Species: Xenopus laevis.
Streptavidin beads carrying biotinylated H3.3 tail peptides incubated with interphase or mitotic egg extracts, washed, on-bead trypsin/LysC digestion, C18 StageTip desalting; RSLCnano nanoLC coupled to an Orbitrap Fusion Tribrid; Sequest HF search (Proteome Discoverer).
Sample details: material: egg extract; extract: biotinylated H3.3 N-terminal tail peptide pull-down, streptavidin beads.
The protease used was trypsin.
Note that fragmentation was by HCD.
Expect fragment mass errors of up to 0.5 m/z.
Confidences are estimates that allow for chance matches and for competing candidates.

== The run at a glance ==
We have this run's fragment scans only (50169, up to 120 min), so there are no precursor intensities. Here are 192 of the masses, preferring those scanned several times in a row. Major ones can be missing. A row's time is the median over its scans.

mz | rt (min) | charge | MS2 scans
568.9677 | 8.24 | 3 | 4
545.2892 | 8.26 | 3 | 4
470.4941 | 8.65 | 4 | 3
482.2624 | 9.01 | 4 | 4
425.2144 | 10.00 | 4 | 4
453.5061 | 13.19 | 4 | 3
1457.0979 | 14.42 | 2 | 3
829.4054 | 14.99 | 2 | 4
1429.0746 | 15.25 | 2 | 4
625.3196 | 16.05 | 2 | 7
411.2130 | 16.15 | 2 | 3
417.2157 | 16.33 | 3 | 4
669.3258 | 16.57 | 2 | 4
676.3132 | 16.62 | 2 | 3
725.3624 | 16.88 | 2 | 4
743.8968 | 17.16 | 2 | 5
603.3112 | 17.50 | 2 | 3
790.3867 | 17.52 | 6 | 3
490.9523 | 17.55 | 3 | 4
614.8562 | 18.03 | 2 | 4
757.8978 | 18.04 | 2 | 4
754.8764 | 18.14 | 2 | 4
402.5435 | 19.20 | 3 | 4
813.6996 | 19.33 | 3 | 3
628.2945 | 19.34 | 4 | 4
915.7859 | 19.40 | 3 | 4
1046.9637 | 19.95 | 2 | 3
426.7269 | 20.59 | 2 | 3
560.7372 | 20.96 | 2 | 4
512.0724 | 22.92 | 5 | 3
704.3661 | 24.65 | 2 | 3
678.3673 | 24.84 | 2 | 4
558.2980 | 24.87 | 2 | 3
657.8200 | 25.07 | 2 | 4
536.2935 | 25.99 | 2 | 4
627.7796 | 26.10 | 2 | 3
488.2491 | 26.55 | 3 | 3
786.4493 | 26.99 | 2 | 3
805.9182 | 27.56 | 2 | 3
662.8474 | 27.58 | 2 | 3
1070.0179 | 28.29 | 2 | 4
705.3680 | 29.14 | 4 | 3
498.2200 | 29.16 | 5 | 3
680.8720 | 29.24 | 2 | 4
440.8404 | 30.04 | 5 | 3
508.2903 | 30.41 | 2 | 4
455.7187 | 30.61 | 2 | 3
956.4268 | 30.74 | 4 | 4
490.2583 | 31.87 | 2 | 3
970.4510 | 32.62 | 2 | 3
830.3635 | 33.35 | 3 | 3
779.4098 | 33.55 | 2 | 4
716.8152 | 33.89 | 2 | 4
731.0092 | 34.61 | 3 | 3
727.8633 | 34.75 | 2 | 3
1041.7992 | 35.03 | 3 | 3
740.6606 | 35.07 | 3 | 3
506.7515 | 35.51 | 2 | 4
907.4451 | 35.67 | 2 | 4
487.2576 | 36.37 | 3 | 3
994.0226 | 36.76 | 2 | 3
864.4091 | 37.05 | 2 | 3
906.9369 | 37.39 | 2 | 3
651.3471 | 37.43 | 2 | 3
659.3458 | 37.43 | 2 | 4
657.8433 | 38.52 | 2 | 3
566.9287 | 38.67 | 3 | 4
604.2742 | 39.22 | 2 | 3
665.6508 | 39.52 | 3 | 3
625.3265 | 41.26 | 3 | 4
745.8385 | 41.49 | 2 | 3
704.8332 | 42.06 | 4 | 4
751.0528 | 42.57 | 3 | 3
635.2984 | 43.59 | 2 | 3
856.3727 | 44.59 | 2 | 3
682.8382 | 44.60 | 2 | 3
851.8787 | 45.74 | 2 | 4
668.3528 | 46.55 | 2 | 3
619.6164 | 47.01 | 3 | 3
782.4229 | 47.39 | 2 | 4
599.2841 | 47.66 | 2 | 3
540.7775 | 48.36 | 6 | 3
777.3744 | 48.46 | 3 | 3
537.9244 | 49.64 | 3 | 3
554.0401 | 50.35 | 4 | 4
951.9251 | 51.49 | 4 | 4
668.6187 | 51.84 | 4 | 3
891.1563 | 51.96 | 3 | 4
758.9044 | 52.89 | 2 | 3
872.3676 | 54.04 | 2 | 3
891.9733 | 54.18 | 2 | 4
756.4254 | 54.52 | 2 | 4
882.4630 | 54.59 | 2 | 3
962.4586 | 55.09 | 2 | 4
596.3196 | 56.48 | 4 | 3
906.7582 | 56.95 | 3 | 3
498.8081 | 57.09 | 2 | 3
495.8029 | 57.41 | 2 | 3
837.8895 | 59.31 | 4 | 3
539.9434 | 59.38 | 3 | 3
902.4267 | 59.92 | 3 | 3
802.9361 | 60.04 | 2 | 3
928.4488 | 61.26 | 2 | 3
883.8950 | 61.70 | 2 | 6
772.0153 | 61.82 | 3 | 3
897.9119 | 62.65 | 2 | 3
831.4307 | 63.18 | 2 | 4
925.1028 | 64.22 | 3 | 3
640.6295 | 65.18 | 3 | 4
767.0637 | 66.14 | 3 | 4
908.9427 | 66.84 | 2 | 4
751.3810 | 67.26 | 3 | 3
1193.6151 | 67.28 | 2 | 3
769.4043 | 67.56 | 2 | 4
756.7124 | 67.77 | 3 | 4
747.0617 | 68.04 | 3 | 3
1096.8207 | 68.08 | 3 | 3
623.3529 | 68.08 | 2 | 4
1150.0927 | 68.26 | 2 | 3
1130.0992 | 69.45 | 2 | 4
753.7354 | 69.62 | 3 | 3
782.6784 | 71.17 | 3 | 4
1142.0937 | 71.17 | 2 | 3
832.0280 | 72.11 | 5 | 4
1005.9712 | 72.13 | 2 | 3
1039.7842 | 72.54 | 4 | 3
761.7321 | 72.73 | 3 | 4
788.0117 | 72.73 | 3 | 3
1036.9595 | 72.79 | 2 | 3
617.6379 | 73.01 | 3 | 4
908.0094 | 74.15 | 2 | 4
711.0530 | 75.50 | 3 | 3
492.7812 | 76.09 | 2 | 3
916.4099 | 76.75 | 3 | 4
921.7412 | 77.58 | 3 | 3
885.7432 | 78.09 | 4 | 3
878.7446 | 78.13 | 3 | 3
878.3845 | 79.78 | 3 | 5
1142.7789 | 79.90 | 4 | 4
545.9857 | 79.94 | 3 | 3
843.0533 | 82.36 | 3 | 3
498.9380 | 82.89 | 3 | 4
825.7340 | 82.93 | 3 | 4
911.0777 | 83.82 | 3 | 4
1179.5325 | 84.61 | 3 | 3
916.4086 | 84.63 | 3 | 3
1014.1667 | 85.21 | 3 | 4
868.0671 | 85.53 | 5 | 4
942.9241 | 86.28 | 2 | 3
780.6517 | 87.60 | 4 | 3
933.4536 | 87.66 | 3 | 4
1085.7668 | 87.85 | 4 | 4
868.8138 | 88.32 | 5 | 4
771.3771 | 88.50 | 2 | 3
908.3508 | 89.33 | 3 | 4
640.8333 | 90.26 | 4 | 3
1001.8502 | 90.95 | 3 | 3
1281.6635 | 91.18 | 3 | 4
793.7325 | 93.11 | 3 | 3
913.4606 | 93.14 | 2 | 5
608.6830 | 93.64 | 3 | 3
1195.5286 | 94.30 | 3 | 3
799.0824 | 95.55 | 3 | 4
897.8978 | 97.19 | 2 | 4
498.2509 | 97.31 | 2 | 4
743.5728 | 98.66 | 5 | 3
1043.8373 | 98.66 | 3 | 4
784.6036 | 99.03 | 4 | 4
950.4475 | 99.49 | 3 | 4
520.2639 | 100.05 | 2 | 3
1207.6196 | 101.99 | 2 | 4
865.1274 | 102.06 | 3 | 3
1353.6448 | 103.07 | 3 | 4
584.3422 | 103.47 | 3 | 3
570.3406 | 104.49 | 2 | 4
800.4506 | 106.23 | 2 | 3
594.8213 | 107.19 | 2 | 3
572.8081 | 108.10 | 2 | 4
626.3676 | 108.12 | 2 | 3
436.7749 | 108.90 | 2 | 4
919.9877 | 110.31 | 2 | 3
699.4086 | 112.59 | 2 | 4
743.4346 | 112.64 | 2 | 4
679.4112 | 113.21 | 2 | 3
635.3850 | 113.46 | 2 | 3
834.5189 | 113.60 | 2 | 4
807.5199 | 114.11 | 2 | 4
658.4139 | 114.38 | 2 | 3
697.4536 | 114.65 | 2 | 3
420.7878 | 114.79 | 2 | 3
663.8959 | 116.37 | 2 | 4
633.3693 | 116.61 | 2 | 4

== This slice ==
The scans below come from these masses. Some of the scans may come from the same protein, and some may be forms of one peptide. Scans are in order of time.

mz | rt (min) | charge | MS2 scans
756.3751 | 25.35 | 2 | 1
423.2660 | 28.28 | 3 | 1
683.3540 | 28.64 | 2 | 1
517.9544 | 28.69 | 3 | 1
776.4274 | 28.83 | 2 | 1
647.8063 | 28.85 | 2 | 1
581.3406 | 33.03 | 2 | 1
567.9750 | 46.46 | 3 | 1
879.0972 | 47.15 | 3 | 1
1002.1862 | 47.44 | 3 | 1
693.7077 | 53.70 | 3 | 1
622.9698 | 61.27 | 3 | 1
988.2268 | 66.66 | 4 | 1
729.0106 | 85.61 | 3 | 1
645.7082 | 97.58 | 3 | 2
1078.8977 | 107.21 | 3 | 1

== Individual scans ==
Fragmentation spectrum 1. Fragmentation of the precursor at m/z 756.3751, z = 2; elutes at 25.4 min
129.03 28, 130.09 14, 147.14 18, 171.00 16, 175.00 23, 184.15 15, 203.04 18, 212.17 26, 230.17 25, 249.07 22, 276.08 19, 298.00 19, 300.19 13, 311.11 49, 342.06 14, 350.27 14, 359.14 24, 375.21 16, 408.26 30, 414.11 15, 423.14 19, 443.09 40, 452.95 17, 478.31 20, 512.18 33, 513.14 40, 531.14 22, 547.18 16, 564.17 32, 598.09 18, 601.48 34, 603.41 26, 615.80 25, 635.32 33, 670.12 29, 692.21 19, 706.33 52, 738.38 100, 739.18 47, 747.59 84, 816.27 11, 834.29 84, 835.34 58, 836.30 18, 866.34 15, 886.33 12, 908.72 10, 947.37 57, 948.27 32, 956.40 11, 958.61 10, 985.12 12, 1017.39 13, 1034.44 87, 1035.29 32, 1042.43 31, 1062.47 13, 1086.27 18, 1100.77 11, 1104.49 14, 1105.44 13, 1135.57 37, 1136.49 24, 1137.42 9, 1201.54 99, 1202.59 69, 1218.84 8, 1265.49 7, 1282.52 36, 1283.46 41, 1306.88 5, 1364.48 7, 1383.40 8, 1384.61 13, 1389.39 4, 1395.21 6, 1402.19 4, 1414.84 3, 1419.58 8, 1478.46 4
Ions assigned: y1 (175.00); b2-H2O (212.17); b2 (230.17); b3-H2O (359.14); b4 (478.31); b5-H2O or y5-NH3 (547.18); y5 (564.17); y6 (635.32); y13²⁺ (692.21); y7 (706.33); parent-H2O²⁺ (747.59); y8-H2O (816.27); y8 (834.29); y8 M+1 (835.34); y9 (947.37); y9 M+1 (948.27); b10-H2O or y10-NH3 (1017.39); y10 (1034.44); y10 M+1 (1035.29); y11 (1135.57); y11 M+1 (1136.49); y12-NH3 (1265.49); y12 (1282.52); y13 (1383.40)
Top hit: QTFTSIQAASNTSR
Confidence: 99%
Source protein: MGC78924 protein (polr3e.L, Q6IP64)

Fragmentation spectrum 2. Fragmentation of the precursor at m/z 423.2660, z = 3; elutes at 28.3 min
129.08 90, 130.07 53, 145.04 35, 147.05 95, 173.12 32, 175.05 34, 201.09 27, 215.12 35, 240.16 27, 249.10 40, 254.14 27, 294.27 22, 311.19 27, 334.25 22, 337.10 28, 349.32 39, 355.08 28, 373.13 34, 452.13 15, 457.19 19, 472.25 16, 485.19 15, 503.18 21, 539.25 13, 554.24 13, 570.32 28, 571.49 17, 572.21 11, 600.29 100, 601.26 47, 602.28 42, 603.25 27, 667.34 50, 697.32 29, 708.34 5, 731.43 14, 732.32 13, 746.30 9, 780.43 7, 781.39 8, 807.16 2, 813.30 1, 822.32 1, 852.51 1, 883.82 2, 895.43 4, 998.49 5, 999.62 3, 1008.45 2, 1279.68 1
Ions assigned: y1-H2O (129.08); y1 (147.05); b6²⁺ (334.25); y7²⁺ (349.32); b4 (457.19); y5-H2O (485.19); y5 (503.18); b5 (570.32); y6 (600.29); y6 M+1 (601.26); b6 (667.34); y7 (697.32); b7-H2O (746.30)
Top hit: LKQSLPPGLSVK isolated at M+1
Confidence: 75%
Source protein: Large ribosomal subunit protein eL38 (rpl38.L, Q66KV2), if the peptide is right

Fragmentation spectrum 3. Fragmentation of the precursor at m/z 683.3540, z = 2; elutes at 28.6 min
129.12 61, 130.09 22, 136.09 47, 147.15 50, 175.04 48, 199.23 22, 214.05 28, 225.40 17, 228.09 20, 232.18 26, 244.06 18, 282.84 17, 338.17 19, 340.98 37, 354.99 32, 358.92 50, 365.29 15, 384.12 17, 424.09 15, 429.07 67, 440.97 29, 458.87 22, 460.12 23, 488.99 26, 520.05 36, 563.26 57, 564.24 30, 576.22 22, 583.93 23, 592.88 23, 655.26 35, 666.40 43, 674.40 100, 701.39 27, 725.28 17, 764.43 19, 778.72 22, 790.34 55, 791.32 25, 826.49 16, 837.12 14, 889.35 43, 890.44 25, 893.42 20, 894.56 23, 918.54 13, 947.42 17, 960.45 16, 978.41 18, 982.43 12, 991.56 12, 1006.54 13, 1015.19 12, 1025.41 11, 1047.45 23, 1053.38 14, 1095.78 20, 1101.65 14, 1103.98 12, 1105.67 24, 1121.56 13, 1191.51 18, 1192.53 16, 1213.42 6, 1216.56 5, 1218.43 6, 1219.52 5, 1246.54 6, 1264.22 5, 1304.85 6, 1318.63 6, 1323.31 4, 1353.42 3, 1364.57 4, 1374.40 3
Ions assigned: y1-H2O (129.12); y1 (147.15); b2 (175.04); b3-H2O (214.05); b3 (232.18); y3 (365.29); y5 (563.26); b7 (576.22); parent-H2O²⁺ (674.40); y7 (790.34); y7 M+1 (791.32); y8 (889.35); y8 M+1 (890.44); y9 (960.45); y10 (1047.45); y12 (1191.51); y12 M+1 (1192.53)
Top hit: SSGSSAVVQPTAFK
Confidence: 99%
Source protein: Uncharacterized protein LOC734419 isoform X1 (poldip3.L, A0A8J0UZH5)

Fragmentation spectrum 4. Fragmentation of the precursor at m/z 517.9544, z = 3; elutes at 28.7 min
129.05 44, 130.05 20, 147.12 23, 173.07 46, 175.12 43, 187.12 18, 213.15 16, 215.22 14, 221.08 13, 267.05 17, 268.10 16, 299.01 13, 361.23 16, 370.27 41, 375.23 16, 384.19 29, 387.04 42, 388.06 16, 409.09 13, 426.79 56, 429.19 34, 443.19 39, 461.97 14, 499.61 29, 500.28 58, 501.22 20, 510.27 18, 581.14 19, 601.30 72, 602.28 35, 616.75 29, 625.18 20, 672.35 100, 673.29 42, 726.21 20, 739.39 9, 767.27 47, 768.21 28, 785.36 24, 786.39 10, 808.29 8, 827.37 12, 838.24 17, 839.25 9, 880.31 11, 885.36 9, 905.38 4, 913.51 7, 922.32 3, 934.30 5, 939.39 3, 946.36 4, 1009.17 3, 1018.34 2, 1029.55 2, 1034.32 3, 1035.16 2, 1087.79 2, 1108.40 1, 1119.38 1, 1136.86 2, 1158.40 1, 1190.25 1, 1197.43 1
Ions assigned: y1 (175.12); b2 (267.05); b7-H2O²⁺ (375.23); b7²⁺ or y7-H2O²⁺ (384.19); y3 (387.04); y3 M+1 (388.06); y8²⁺ or y12³⁺ (429.19); y4 (500.28); y4 M+1 (501.22); y5 (601.30); y5 M+1 (602.28); y6 (672.35); y6 M+1 (673.29); b7 (767.27); b7 M+1 (768.21); y7 (785.36); y7 M+1 (786.39); b8 (880.31); y9 (913.51); b9-NH3 (934.30); b10-H2O (1034.32); b10-H2O M+1 (1035.16)
Top hit: HEKEDGAIATIVIR
Confidence: 99%
Source protein: T-complex protein 1 subunit theta (cct8.L, Q7ZTL5)

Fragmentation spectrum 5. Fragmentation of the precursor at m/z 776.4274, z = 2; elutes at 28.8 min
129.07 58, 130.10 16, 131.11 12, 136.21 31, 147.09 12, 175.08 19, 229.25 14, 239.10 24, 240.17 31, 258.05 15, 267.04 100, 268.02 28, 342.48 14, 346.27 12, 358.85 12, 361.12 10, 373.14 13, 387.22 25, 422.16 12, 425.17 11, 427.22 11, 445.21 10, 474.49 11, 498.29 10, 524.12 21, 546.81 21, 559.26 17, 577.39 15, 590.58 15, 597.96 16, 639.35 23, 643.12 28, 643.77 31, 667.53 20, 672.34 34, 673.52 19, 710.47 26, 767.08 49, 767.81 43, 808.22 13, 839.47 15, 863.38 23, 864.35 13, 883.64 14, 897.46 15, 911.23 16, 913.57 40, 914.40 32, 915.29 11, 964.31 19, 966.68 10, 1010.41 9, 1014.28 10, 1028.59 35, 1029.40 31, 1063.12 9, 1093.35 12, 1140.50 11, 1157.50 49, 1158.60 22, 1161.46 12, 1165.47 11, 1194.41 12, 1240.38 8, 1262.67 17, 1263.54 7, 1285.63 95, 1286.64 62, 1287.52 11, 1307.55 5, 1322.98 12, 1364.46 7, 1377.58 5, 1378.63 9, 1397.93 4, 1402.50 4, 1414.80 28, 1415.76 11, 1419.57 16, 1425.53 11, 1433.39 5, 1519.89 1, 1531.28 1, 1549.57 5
The same neutral mass as scan 4, in a different charge state and at about the same time. Recurring here: scan 4's b2, y1, y3, y6 and y9.
Ions assigned: y1 (175.08); a2 (239.10); b2 (267.04); y3 (387.22); b4 (524.12); b5 (639.35); y12²⁺ (643.77); y6 (672.34); y6 M+1 (673.52); parent-H2O²⁺ (767.81); y8-NH3 (839.47); b8-NH3 (863.38); b8-NH3 M+1 (864.35); y9 (913.57); y10 (1028.59); y11-NH3 (1140.50); y11 (1157.50); y11 M+1 (1158.60); b11 (1165.47); y12 (1285.63); y12 M+1 (1286.64); b13 (1377.58); y13-NH3 (1397.93); y13 (1414.80); y13 M+1 (1415.76)
Top hit: HEKEDGAIATIVIR
Confidence: 99%
Source protein: T-complex protein 1 subunit theta (cct8.L, Q7ZTL5)

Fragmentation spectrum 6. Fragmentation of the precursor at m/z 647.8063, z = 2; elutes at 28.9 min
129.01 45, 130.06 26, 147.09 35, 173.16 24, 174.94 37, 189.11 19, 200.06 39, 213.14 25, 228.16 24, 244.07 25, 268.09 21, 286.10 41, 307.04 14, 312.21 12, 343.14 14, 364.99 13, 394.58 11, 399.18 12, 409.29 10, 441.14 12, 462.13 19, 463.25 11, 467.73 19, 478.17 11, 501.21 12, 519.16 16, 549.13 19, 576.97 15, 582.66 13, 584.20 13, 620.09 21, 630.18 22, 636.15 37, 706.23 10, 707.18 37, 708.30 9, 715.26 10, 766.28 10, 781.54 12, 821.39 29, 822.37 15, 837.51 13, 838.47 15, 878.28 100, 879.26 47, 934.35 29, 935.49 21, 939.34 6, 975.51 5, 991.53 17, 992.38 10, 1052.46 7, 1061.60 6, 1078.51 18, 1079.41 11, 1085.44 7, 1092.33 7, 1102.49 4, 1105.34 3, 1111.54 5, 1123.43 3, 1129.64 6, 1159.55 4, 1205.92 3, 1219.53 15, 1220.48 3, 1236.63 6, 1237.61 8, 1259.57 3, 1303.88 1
Ions assigned: y1 (174.94); a2 (189.11); b3-H2O (286.10); b4-H2O (399.18); y4 (462.13); y5 (549.13); y6 (636.15); y7 (707.18); y7 M+1 (708.30); y8 (821.39); y8 M+1 (822.37); y9 (878.28); y9 M+1 (879.26); y11 (1078.51); y11 M+1 (1079.41); a12 (1092.33); b12-H2O (1102.49)
Top hit: DTSLGNASSGMVR
Confidence: 99%
Source protein: LOC446953 protein (rnf113a.S, A3KND7)

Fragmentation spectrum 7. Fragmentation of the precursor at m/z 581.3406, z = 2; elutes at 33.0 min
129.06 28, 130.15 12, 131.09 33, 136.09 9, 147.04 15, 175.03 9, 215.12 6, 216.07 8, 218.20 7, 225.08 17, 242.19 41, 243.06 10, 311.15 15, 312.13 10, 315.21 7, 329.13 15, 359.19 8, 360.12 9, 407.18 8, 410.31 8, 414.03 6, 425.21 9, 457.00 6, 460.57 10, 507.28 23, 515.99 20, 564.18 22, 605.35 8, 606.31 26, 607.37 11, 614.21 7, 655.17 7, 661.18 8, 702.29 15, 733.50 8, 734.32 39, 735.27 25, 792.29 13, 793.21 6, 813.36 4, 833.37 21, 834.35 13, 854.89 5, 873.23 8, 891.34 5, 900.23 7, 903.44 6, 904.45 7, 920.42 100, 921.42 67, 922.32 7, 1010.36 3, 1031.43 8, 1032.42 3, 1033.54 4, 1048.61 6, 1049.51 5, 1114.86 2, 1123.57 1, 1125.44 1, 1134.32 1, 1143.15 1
Ions assigned: y1-H2O (129.06); y1 (147.04); b2-NH3 (225.08); b2 (242.19); b3-H2O (311.15); b3 (329.13); y3 (360.12); b4-H2O (410.31); y8²⁺ (460.57); y4 (507.28); y5 (606.31); y5 M+1 (607.37); b6 (655.17); y6 (734.32); y7 (833.37); y7 M+1 (834.35); y8-NH3 (903.44); y8 (920.42); y8 M+1 (921.42); y9-NH3 (1031.43); y9-NH3 M+1 (1032.42); y9 (1048.61)
Top hit: LQSVQVFGRK
Confidence: 99%
Source protein: Small ribosomal subunit protein uS9 (rps16.S, A0A1L8GUP1)

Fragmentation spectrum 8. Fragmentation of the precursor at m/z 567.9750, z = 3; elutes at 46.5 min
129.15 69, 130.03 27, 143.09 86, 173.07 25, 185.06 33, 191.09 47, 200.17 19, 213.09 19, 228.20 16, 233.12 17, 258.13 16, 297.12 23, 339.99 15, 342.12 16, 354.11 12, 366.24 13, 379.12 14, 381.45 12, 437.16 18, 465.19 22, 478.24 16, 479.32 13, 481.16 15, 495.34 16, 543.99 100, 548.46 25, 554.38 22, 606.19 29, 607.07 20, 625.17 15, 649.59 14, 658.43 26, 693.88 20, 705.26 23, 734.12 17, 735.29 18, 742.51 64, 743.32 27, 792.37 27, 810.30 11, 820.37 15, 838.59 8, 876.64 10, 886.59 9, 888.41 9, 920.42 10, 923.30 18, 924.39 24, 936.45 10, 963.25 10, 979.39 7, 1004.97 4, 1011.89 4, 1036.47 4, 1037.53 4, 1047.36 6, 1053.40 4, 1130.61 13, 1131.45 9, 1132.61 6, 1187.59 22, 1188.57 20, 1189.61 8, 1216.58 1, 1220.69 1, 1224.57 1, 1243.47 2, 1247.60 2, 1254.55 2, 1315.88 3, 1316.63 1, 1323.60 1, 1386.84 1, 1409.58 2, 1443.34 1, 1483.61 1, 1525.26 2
Ions assigned: a2 (191.09); b5²⁺ (258.13); y3 (379.12); y4 (478.24); y14³⁺ (495.34); y5 (606.19); y12²⁺ (658.43); y13²⁺ (693.88); y6 (705.26); y14²⁺ (742.51); y7 (792.37); y8 (920.42); b10-H2O (979.39); y10 (1130.61); y10 M+1 (1131.45); y11 (1187.59); y11 M+1 (1188.57); b12 (1224.57); y12 (1315.88); b13 (1323.60); y13 (1386.84); y14 (1483.61)
Top hit: SMPAKGPLQSVQVFGR
Confidence: 99%
Source protein: Small ribosomal subunit protein uS9 (rps16.S, A0A1L8GUP1)

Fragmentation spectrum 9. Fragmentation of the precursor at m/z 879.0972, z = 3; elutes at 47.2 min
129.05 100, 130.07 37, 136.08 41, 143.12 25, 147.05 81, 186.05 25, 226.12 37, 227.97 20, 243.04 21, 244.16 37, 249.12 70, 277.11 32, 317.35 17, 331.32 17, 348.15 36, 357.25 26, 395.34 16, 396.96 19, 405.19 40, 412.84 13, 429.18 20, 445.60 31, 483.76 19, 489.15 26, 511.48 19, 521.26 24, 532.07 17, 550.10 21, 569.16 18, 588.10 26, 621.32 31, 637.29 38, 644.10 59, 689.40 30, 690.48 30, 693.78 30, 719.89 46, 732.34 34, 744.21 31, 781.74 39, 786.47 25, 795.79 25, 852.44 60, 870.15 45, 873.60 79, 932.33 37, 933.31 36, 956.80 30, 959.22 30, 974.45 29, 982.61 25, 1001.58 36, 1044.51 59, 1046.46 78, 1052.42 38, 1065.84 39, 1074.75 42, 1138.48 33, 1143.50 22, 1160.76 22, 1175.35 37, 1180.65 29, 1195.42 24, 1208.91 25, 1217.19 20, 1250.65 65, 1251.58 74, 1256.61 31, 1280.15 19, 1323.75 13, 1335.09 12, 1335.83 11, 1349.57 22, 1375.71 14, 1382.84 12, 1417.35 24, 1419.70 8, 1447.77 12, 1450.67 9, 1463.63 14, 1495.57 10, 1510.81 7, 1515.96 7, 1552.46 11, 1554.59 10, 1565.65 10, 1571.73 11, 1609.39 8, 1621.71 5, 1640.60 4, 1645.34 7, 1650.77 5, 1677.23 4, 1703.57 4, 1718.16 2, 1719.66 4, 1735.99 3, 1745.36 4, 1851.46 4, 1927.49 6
Ions assigned: y1-H2O (129.05); Imm-Y (136.08); y1 (147.05); a2 (249.12); b2 (277.11); y3 (317.35); b3 (348.15); y5 (489.15); b15³⁺ (569.16); b11²⁺ (644.10); y7 (689.40); b12²⁺ (693.78); y20³⁺ (719.89); y14²⁺ (732.34); b6 (744.21); b14-H2O²⁺ (786.47); b14²⁺ (795.79); b17²⁺ (974.45); b9 (1044.51); y10 (1046.46); b22²⁺ (1195.42); y12 (1250.65); y13 (1349.57); y14 (1463.63); b14-H2O (1571.73)
Top hit: LYAMHQEGNKNVGFDIEAETAAVK
Confidence: 99%
Source protein: T-complex protein 1 subunit theta (cct8.L, Q7ZTL5)

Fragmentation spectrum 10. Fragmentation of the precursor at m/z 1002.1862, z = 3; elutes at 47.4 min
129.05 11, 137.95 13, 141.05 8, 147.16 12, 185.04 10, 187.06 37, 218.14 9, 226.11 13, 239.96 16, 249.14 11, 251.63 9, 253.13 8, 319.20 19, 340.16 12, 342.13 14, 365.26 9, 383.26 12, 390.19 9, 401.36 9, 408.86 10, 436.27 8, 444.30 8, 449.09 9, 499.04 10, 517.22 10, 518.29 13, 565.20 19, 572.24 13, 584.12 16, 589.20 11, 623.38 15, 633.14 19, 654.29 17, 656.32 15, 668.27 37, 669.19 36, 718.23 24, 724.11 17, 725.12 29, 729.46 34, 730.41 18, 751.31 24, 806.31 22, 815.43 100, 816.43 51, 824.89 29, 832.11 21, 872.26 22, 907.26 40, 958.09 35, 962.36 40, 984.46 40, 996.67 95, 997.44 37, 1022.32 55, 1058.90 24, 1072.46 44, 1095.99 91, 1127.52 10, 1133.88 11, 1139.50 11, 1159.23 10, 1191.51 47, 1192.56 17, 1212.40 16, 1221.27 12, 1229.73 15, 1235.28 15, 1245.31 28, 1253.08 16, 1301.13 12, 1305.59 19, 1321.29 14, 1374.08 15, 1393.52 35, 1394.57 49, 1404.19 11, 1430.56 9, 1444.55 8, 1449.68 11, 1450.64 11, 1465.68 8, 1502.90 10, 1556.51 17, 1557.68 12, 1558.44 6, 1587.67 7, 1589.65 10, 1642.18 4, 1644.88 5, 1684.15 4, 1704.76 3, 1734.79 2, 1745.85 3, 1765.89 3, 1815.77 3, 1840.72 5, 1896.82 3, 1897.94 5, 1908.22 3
Ions assigned: y1-H2O (129.05); y2 (218.14); b3-H2O (239.96); y3 (319.20); y4 (390.19); y5 (518.29); b6-H2O (584.12); b13²⁺ (668.27); y7 (718.23); b15²⁺ (806.31); y8 (815.43); y8 M+1 (816.43); b17²⁺ (907.26); b18²⁺ (958.09); y9 (962.36); a10 (984.46); b19²⁺ (1022.32); y10-H2O (1072.46); b20²⁺ (1095.99); y11 (1191.51); y11 M+1 (1192.56); y25²⁺ (1374.08); y13 (1393.52); b26²⁺ (1394.57); y14 (1556.51); y14 M+1 (1557.68); b18-H2O (1896.82); b18-NH3 (1897.94)
Top hit: ASVSTRKPQGPPEIYSDTQFPSLQATAK
Confidence: 99%
Source protein: Protein CDV3 homolog A (cdv3-a, Q7ZYA6)

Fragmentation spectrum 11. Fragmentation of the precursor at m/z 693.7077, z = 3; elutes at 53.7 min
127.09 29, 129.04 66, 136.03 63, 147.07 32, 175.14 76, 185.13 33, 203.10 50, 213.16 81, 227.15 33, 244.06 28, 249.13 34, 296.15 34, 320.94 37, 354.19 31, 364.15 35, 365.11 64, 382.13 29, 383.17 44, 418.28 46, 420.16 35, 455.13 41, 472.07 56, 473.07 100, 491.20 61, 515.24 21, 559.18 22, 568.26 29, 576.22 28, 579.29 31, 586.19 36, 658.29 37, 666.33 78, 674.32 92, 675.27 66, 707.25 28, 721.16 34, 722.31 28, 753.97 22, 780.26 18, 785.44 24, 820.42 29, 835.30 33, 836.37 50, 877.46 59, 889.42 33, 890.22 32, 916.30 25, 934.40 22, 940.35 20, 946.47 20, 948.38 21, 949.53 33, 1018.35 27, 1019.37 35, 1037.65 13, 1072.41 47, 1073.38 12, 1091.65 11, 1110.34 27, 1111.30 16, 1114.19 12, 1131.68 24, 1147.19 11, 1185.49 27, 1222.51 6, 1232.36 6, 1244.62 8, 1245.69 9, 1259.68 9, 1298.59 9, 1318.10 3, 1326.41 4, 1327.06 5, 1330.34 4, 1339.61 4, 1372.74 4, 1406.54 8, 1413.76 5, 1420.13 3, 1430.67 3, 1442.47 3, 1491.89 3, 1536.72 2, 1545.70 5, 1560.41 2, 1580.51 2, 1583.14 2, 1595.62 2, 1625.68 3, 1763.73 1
Ions assigned: y1-H2O (129.04); y1 (147.07); y3²⁺ (175.14); b2 (185.13); b7²⁺ (354.19); b8²⁺ (418.28); y5-H2O (559.18); b6 (579.29); y6 (674.32); b7 (707.25); y7-NH3 (785.44); b8 (835.30); y15²⁺ (836.37); y8 (889.42); b17²⁺ (916.30); b9 or y17²⁺ (948.38); y9 (1018.35); y10 (1131.68); y11 (1244.62); b12-H2O (1259.68); y12 (1372.74)
Top hit: ALHSAVQQLLESQPEVTTK
Confidence: 99%
Source protein: EIF-2-alpha kinase activator GCN1 (gcn1.L, A0A1L8I066)

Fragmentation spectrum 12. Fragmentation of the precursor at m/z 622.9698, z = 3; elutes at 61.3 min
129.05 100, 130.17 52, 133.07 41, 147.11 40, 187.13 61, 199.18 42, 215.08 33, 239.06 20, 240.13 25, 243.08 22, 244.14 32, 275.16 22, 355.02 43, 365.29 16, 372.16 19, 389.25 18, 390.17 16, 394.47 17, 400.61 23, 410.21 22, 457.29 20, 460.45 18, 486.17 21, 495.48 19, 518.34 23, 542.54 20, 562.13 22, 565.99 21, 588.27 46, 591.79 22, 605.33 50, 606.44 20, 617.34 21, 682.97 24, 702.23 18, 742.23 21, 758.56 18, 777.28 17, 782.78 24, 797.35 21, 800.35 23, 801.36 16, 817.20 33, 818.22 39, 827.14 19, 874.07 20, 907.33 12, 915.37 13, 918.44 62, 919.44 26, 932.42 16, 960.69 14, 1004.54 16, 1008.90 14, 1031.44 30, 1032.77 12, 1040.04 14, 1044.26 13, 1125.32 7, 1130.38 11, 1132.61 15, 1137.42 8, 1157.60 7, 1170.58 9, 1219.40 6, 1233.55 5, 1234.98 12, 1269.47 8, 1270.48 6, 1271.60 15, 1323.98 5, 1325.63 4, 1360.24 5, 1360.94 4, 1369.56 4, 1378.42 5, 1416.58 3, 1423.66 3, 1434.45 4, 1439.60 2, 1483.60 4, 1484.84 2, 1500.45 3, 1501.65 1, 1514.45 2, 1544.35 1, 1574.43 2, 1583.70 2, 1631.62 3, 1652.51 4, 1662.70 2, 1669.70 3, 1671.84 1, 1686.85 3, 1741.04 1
Ions assigned: y1-H2O or b2²⁺ (129.05); y1 (147.11); b2-H2O (239.06); b2-NH3 (240.13); y2 (275.16); b3-NH3 (355.02); b3 (372.16); b4-NH3 (486.17); y4 (518.34); y12²⁺ (682.97); y6 (702.23); y7-NH3 (800.35); y7 (817.20); b7-H2O (818.22); y8 (918.44); y8 M+1 (919.44); y9 (1031.44); y10 (1132.61); b11-NH3 (1219.40); y11 (1233.55)
Top hit: QQDMMTTLTDAIQDKK
Confidence: 99%
Source protein: EIF-2-alpha kinase activator GCN1 (gcn1.L, A0A1L8I066)

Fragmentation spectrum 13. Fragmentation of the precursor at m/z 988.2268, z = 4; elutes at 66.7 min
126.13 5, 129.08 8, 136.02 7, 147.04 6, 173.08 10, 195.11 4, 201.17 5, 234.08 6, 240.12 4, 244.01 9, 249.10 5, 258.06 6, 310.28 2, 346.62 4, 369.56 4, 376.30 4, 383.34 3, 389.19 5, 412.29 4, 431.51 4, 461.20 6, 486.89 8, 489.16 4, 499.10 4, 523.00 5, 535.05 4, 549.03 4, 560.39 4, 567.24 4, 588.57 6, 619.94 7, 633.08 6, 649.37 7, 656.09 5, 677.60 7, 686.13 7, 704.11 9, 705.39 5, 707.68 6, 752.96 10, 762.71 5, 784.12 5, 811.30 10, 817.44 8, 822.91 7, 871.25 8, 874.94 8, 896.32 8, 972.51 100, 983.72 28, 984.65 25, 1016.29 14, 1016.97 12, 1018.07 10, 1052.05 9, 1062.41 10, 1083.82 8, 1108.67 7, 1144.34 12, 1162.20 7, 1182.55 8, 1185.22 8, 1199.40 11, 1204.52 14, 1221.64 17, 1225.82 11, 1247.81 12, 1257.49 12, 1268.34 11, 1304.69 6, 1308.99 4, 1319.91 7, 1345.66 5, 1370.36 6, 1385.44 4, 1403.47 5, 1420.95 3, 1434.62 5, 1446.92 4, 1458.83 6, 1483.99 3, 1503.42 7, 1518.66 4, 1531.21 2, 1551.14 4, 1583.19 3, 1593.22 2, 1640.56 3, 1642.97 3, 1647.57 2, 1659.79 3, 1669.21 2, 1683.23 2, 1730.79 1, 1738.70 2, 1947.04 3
Ions assigned: none
Top hit: none found

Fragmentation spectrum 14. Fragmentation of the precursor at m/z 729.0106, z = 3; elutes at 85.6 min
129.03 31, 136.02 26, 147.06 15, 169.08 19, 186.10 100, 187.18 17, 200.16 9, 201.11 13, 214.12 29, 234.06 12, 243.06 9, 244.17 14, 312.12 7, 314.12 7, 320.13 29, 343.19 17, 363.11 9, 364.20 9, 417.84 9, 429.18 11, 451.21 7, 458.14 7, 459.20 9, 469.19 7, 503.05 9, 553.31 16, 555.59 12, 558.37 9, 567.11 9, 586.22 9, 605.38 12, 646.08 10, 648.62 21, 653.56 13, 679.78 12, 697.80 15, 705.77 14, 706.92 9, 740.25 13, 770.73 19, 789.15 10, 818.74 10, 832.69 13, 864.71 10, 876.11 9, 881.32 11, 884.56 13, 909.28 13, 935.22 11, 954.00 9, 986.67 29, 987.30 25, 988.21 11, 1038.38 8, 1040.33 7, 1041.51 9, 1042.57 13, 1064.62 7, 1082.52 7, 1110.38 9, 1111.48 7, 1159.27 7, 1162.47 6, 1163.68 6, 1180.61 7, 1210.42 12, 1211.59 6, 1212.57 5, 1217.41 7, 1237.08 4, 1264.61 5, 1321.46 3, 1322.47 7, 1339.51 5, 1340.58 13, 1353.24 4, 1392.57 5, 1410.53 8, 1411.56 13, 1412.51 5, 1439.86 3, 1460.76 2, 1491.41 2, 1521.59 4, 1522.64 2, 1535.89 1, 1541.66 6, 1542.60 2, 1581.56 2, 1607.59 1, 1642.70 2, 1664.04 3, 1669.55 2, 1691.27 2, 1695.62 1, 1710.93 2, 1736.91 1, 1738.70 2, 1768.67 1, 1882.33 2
Ions assigned: y1-H2O (129.03); y1 (147.06); a2 (186.10); b2 (214.12); y2 (234.06); a3 (243.06); y3 (363.11); y10²⁺ (555.59); y13²⁺ (705.77); y6 (740.25); y14²⁺ (770.73); y16²⁺ (884.56); y18²⁺ (986.67); y9 (1038.38); y11 (1210.42); y11 M+1 (1211.59); y12-NH3 (1322.47); y12 (1339.51); y13-H2O (1392.57); y13 (1410.53); y14-H2O (1521.59); y14-H2O M+1 (1522.64)
Top hit: NVGFDIEAETAAVKDMMESK
Confidence: 99%
Source protein: T-complex protein 1 subunit theta (cct8.L, Q7ZTL5)

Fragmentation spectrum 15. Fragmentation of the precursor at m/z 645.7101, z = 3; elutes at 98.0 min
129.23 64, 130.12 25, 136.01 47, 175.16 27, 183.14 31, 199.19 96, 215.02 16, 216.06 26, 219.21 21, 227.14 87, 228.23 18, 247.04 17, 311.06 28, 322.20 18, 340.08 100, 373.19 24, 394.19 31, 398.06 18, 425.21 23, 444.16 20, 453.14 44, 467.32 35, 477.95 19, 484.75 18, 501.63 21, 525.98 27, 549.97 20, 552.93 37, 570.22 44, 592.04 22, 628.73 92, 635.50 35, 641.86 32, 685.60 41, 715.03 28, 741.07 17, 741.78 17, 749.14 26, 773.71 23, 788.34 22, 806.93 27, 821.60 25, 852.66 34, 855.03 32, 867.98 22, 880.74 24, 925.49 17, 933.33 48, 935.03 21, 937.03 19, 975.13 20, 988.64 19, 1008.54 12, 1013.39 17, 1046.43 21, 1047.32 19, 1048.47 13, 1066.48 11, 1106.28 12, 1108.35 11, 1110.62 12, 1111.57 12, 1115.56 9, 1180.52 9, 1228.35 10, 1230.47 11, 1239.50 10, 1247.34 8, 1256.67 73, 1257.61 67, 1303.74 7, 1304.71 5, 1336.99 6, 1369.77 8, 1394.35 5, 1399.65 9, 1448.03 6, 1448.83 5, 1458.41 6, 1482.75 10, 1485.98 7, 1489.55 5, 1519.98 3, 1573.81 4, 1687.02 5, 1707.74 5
Ions assigned: y3²⁺ (175.16); a2 (199.19); b2 (227.14); a4 (425.21); b4 (453.14); y8²⁺ (467.32); b9²⁺ (501.63); y15³⁺ (570.22); y11²⁺ (628.73); y12²⁺ (685.60); y13²⁺ (741.78); y14²⁺ (806.93); y15²⁺ (855.03); y8 (933.33); y9 (1046.43); y11 (1256.67); y11 M+1 (1257.61); y12 (1369.77); y13 (1482.75)
Top hit: ILPEIIPILEEGLRSDK
Confidence: 99%
Source protein: EIF-2-alpha kinase activator GCN1 (gcn1.L, A0A1L8I066)

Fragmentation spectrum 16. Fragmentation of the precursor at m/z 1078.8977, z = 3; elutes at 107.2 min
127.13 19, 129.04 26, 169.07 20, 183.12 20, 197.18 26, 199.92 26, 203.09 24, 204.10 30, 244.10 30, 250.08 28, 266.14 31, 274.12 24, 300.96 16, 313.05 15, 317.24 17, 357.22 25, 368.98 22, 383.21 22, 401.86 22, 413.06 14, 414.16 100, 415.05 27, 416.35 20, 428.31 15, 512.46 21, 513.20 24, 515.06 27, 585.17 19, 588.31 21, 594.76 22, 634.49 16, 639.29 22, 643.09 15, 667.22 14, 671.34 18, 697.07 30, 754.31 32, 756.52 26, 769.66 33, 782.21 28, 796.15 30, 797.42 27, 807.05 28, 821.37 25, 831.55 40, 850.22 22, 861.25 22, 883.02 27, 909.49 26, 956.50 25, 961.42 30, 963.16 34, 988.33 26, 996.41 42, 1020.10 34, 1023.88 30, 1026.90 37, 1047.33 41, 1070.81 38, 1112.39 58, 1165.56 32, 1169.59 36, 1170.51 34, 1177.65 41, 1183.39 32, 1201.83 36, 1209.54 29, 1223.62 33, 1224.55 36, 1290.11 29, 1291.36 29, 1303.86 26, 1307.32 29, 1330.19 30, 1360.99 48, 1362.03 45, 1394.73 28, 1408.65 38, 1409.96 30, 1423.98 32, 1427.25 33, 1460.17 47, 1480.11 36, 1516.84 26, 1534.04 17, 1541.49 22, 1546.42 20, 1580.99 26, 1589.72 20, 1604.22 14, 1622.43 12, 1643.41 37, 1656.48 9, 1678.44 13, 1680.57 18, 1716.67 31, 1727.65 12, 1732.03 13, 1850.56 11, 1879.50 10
Ions assigned: y1-H2O (129.04); b2 (203.09); b3 (274.12); y3 (317.24); y4 (414.16); y4 M+1 (415.05); y5 (513.20); y9 (909.49); y20²⁺ (1070.81); y11 (1169.59); y25²⁺ (1360.99); b27²⁺ (1460.17); y28²⁺ (1516.84)
Top hit: MAAQIIGN[Deamidated]MYSLTDQKDLAPYLPSVVPGLK
Confidence: 60%
Other candidates: MAAQIIGNMYSLTDQ[Deamidated]KDLAPYLPSVVPGLK 15%
The doubt is over which residue is modified.
Source protein: a variant or close relative of EIF-2-alpha kinase activator GCN1 (gcn1.L, A0A1L8I066), if the peptide is right

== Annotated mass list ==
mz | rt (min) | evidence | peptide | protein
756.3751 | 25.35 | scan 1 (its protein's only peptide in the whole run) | QTFTSIQAASNTSR | polr3e.L (rests on one peptide)
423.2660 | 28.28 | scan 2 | LKQSLPPGLSVK isolated at M+1 (uncertain) | rpl38.L, if the peptide is right
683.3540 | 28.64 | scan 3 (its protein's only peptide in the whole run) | SSGSSAVVQPTAFK | poldip3.L (rests on one peptide)
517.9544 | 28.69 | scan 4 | HEKEDGAIATIVIR | cct8.L
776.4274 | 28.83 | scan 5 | HEKEDGAIATIVIR | cct8.L
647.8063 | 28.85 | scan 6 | DTSLGNASSGMVR | rnf113a.S
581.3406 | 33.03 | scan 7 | LQSVQVFGRK | rps16.S
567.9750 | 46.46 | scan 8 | SMPAKGPLQSVQVFGR | rps16.S
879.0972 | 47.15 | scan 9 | LYAMHQEGNKNVGFDIEAETAAVK | cct8.L
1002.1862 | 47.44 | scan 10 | ASVSTRKPQGPPEIYSDTQFPSLQATAK | cdv3-a
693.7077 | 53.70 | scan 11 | ALHSAVQQLLESQPEVTTK | gcn1.L
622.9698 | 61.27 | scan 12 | QQDMMTTLTDAIQDKK | gcn1.L
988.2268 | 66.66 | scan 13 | unlabelled | -
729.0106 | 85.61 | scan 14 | NVGFDIEAETAAVKDMMESK | cct8.L
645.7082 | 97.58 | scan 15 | ILPEIIPILEEGLRSDK | gcn1.L
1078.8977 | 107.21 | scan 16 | MAAQIIGN[Deamidated]MYSLTDQKDLAPYLPSVVPGLK (uncertain) | a variant or close relative of gcn1.L, if the peptide is right

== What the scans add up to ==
- Scans 4, 5, 9 and 14: 3 peptides of T-complex protein 1 subunit theta (cct8.L, Q7ZTL5). These scans cover residues 365-378 and 467-496 of its 546 residues.
- Scans 7 and 8: 2 peptides of Small ribosomal subunit protein uS9 (rps16.S, A0A1L8GUP1). These scans cover residues 5-21 of its 151 residues.
- Scans 11, 12 and 15: 3 peptides of EIF-2-alpha kinase activator GCN1 (gcn1.L, A0A1L8I066). These scans cover residues 99-117, 1442-1457 and 1987-2003 of its 2698 residues. Scan 16 may belong here too.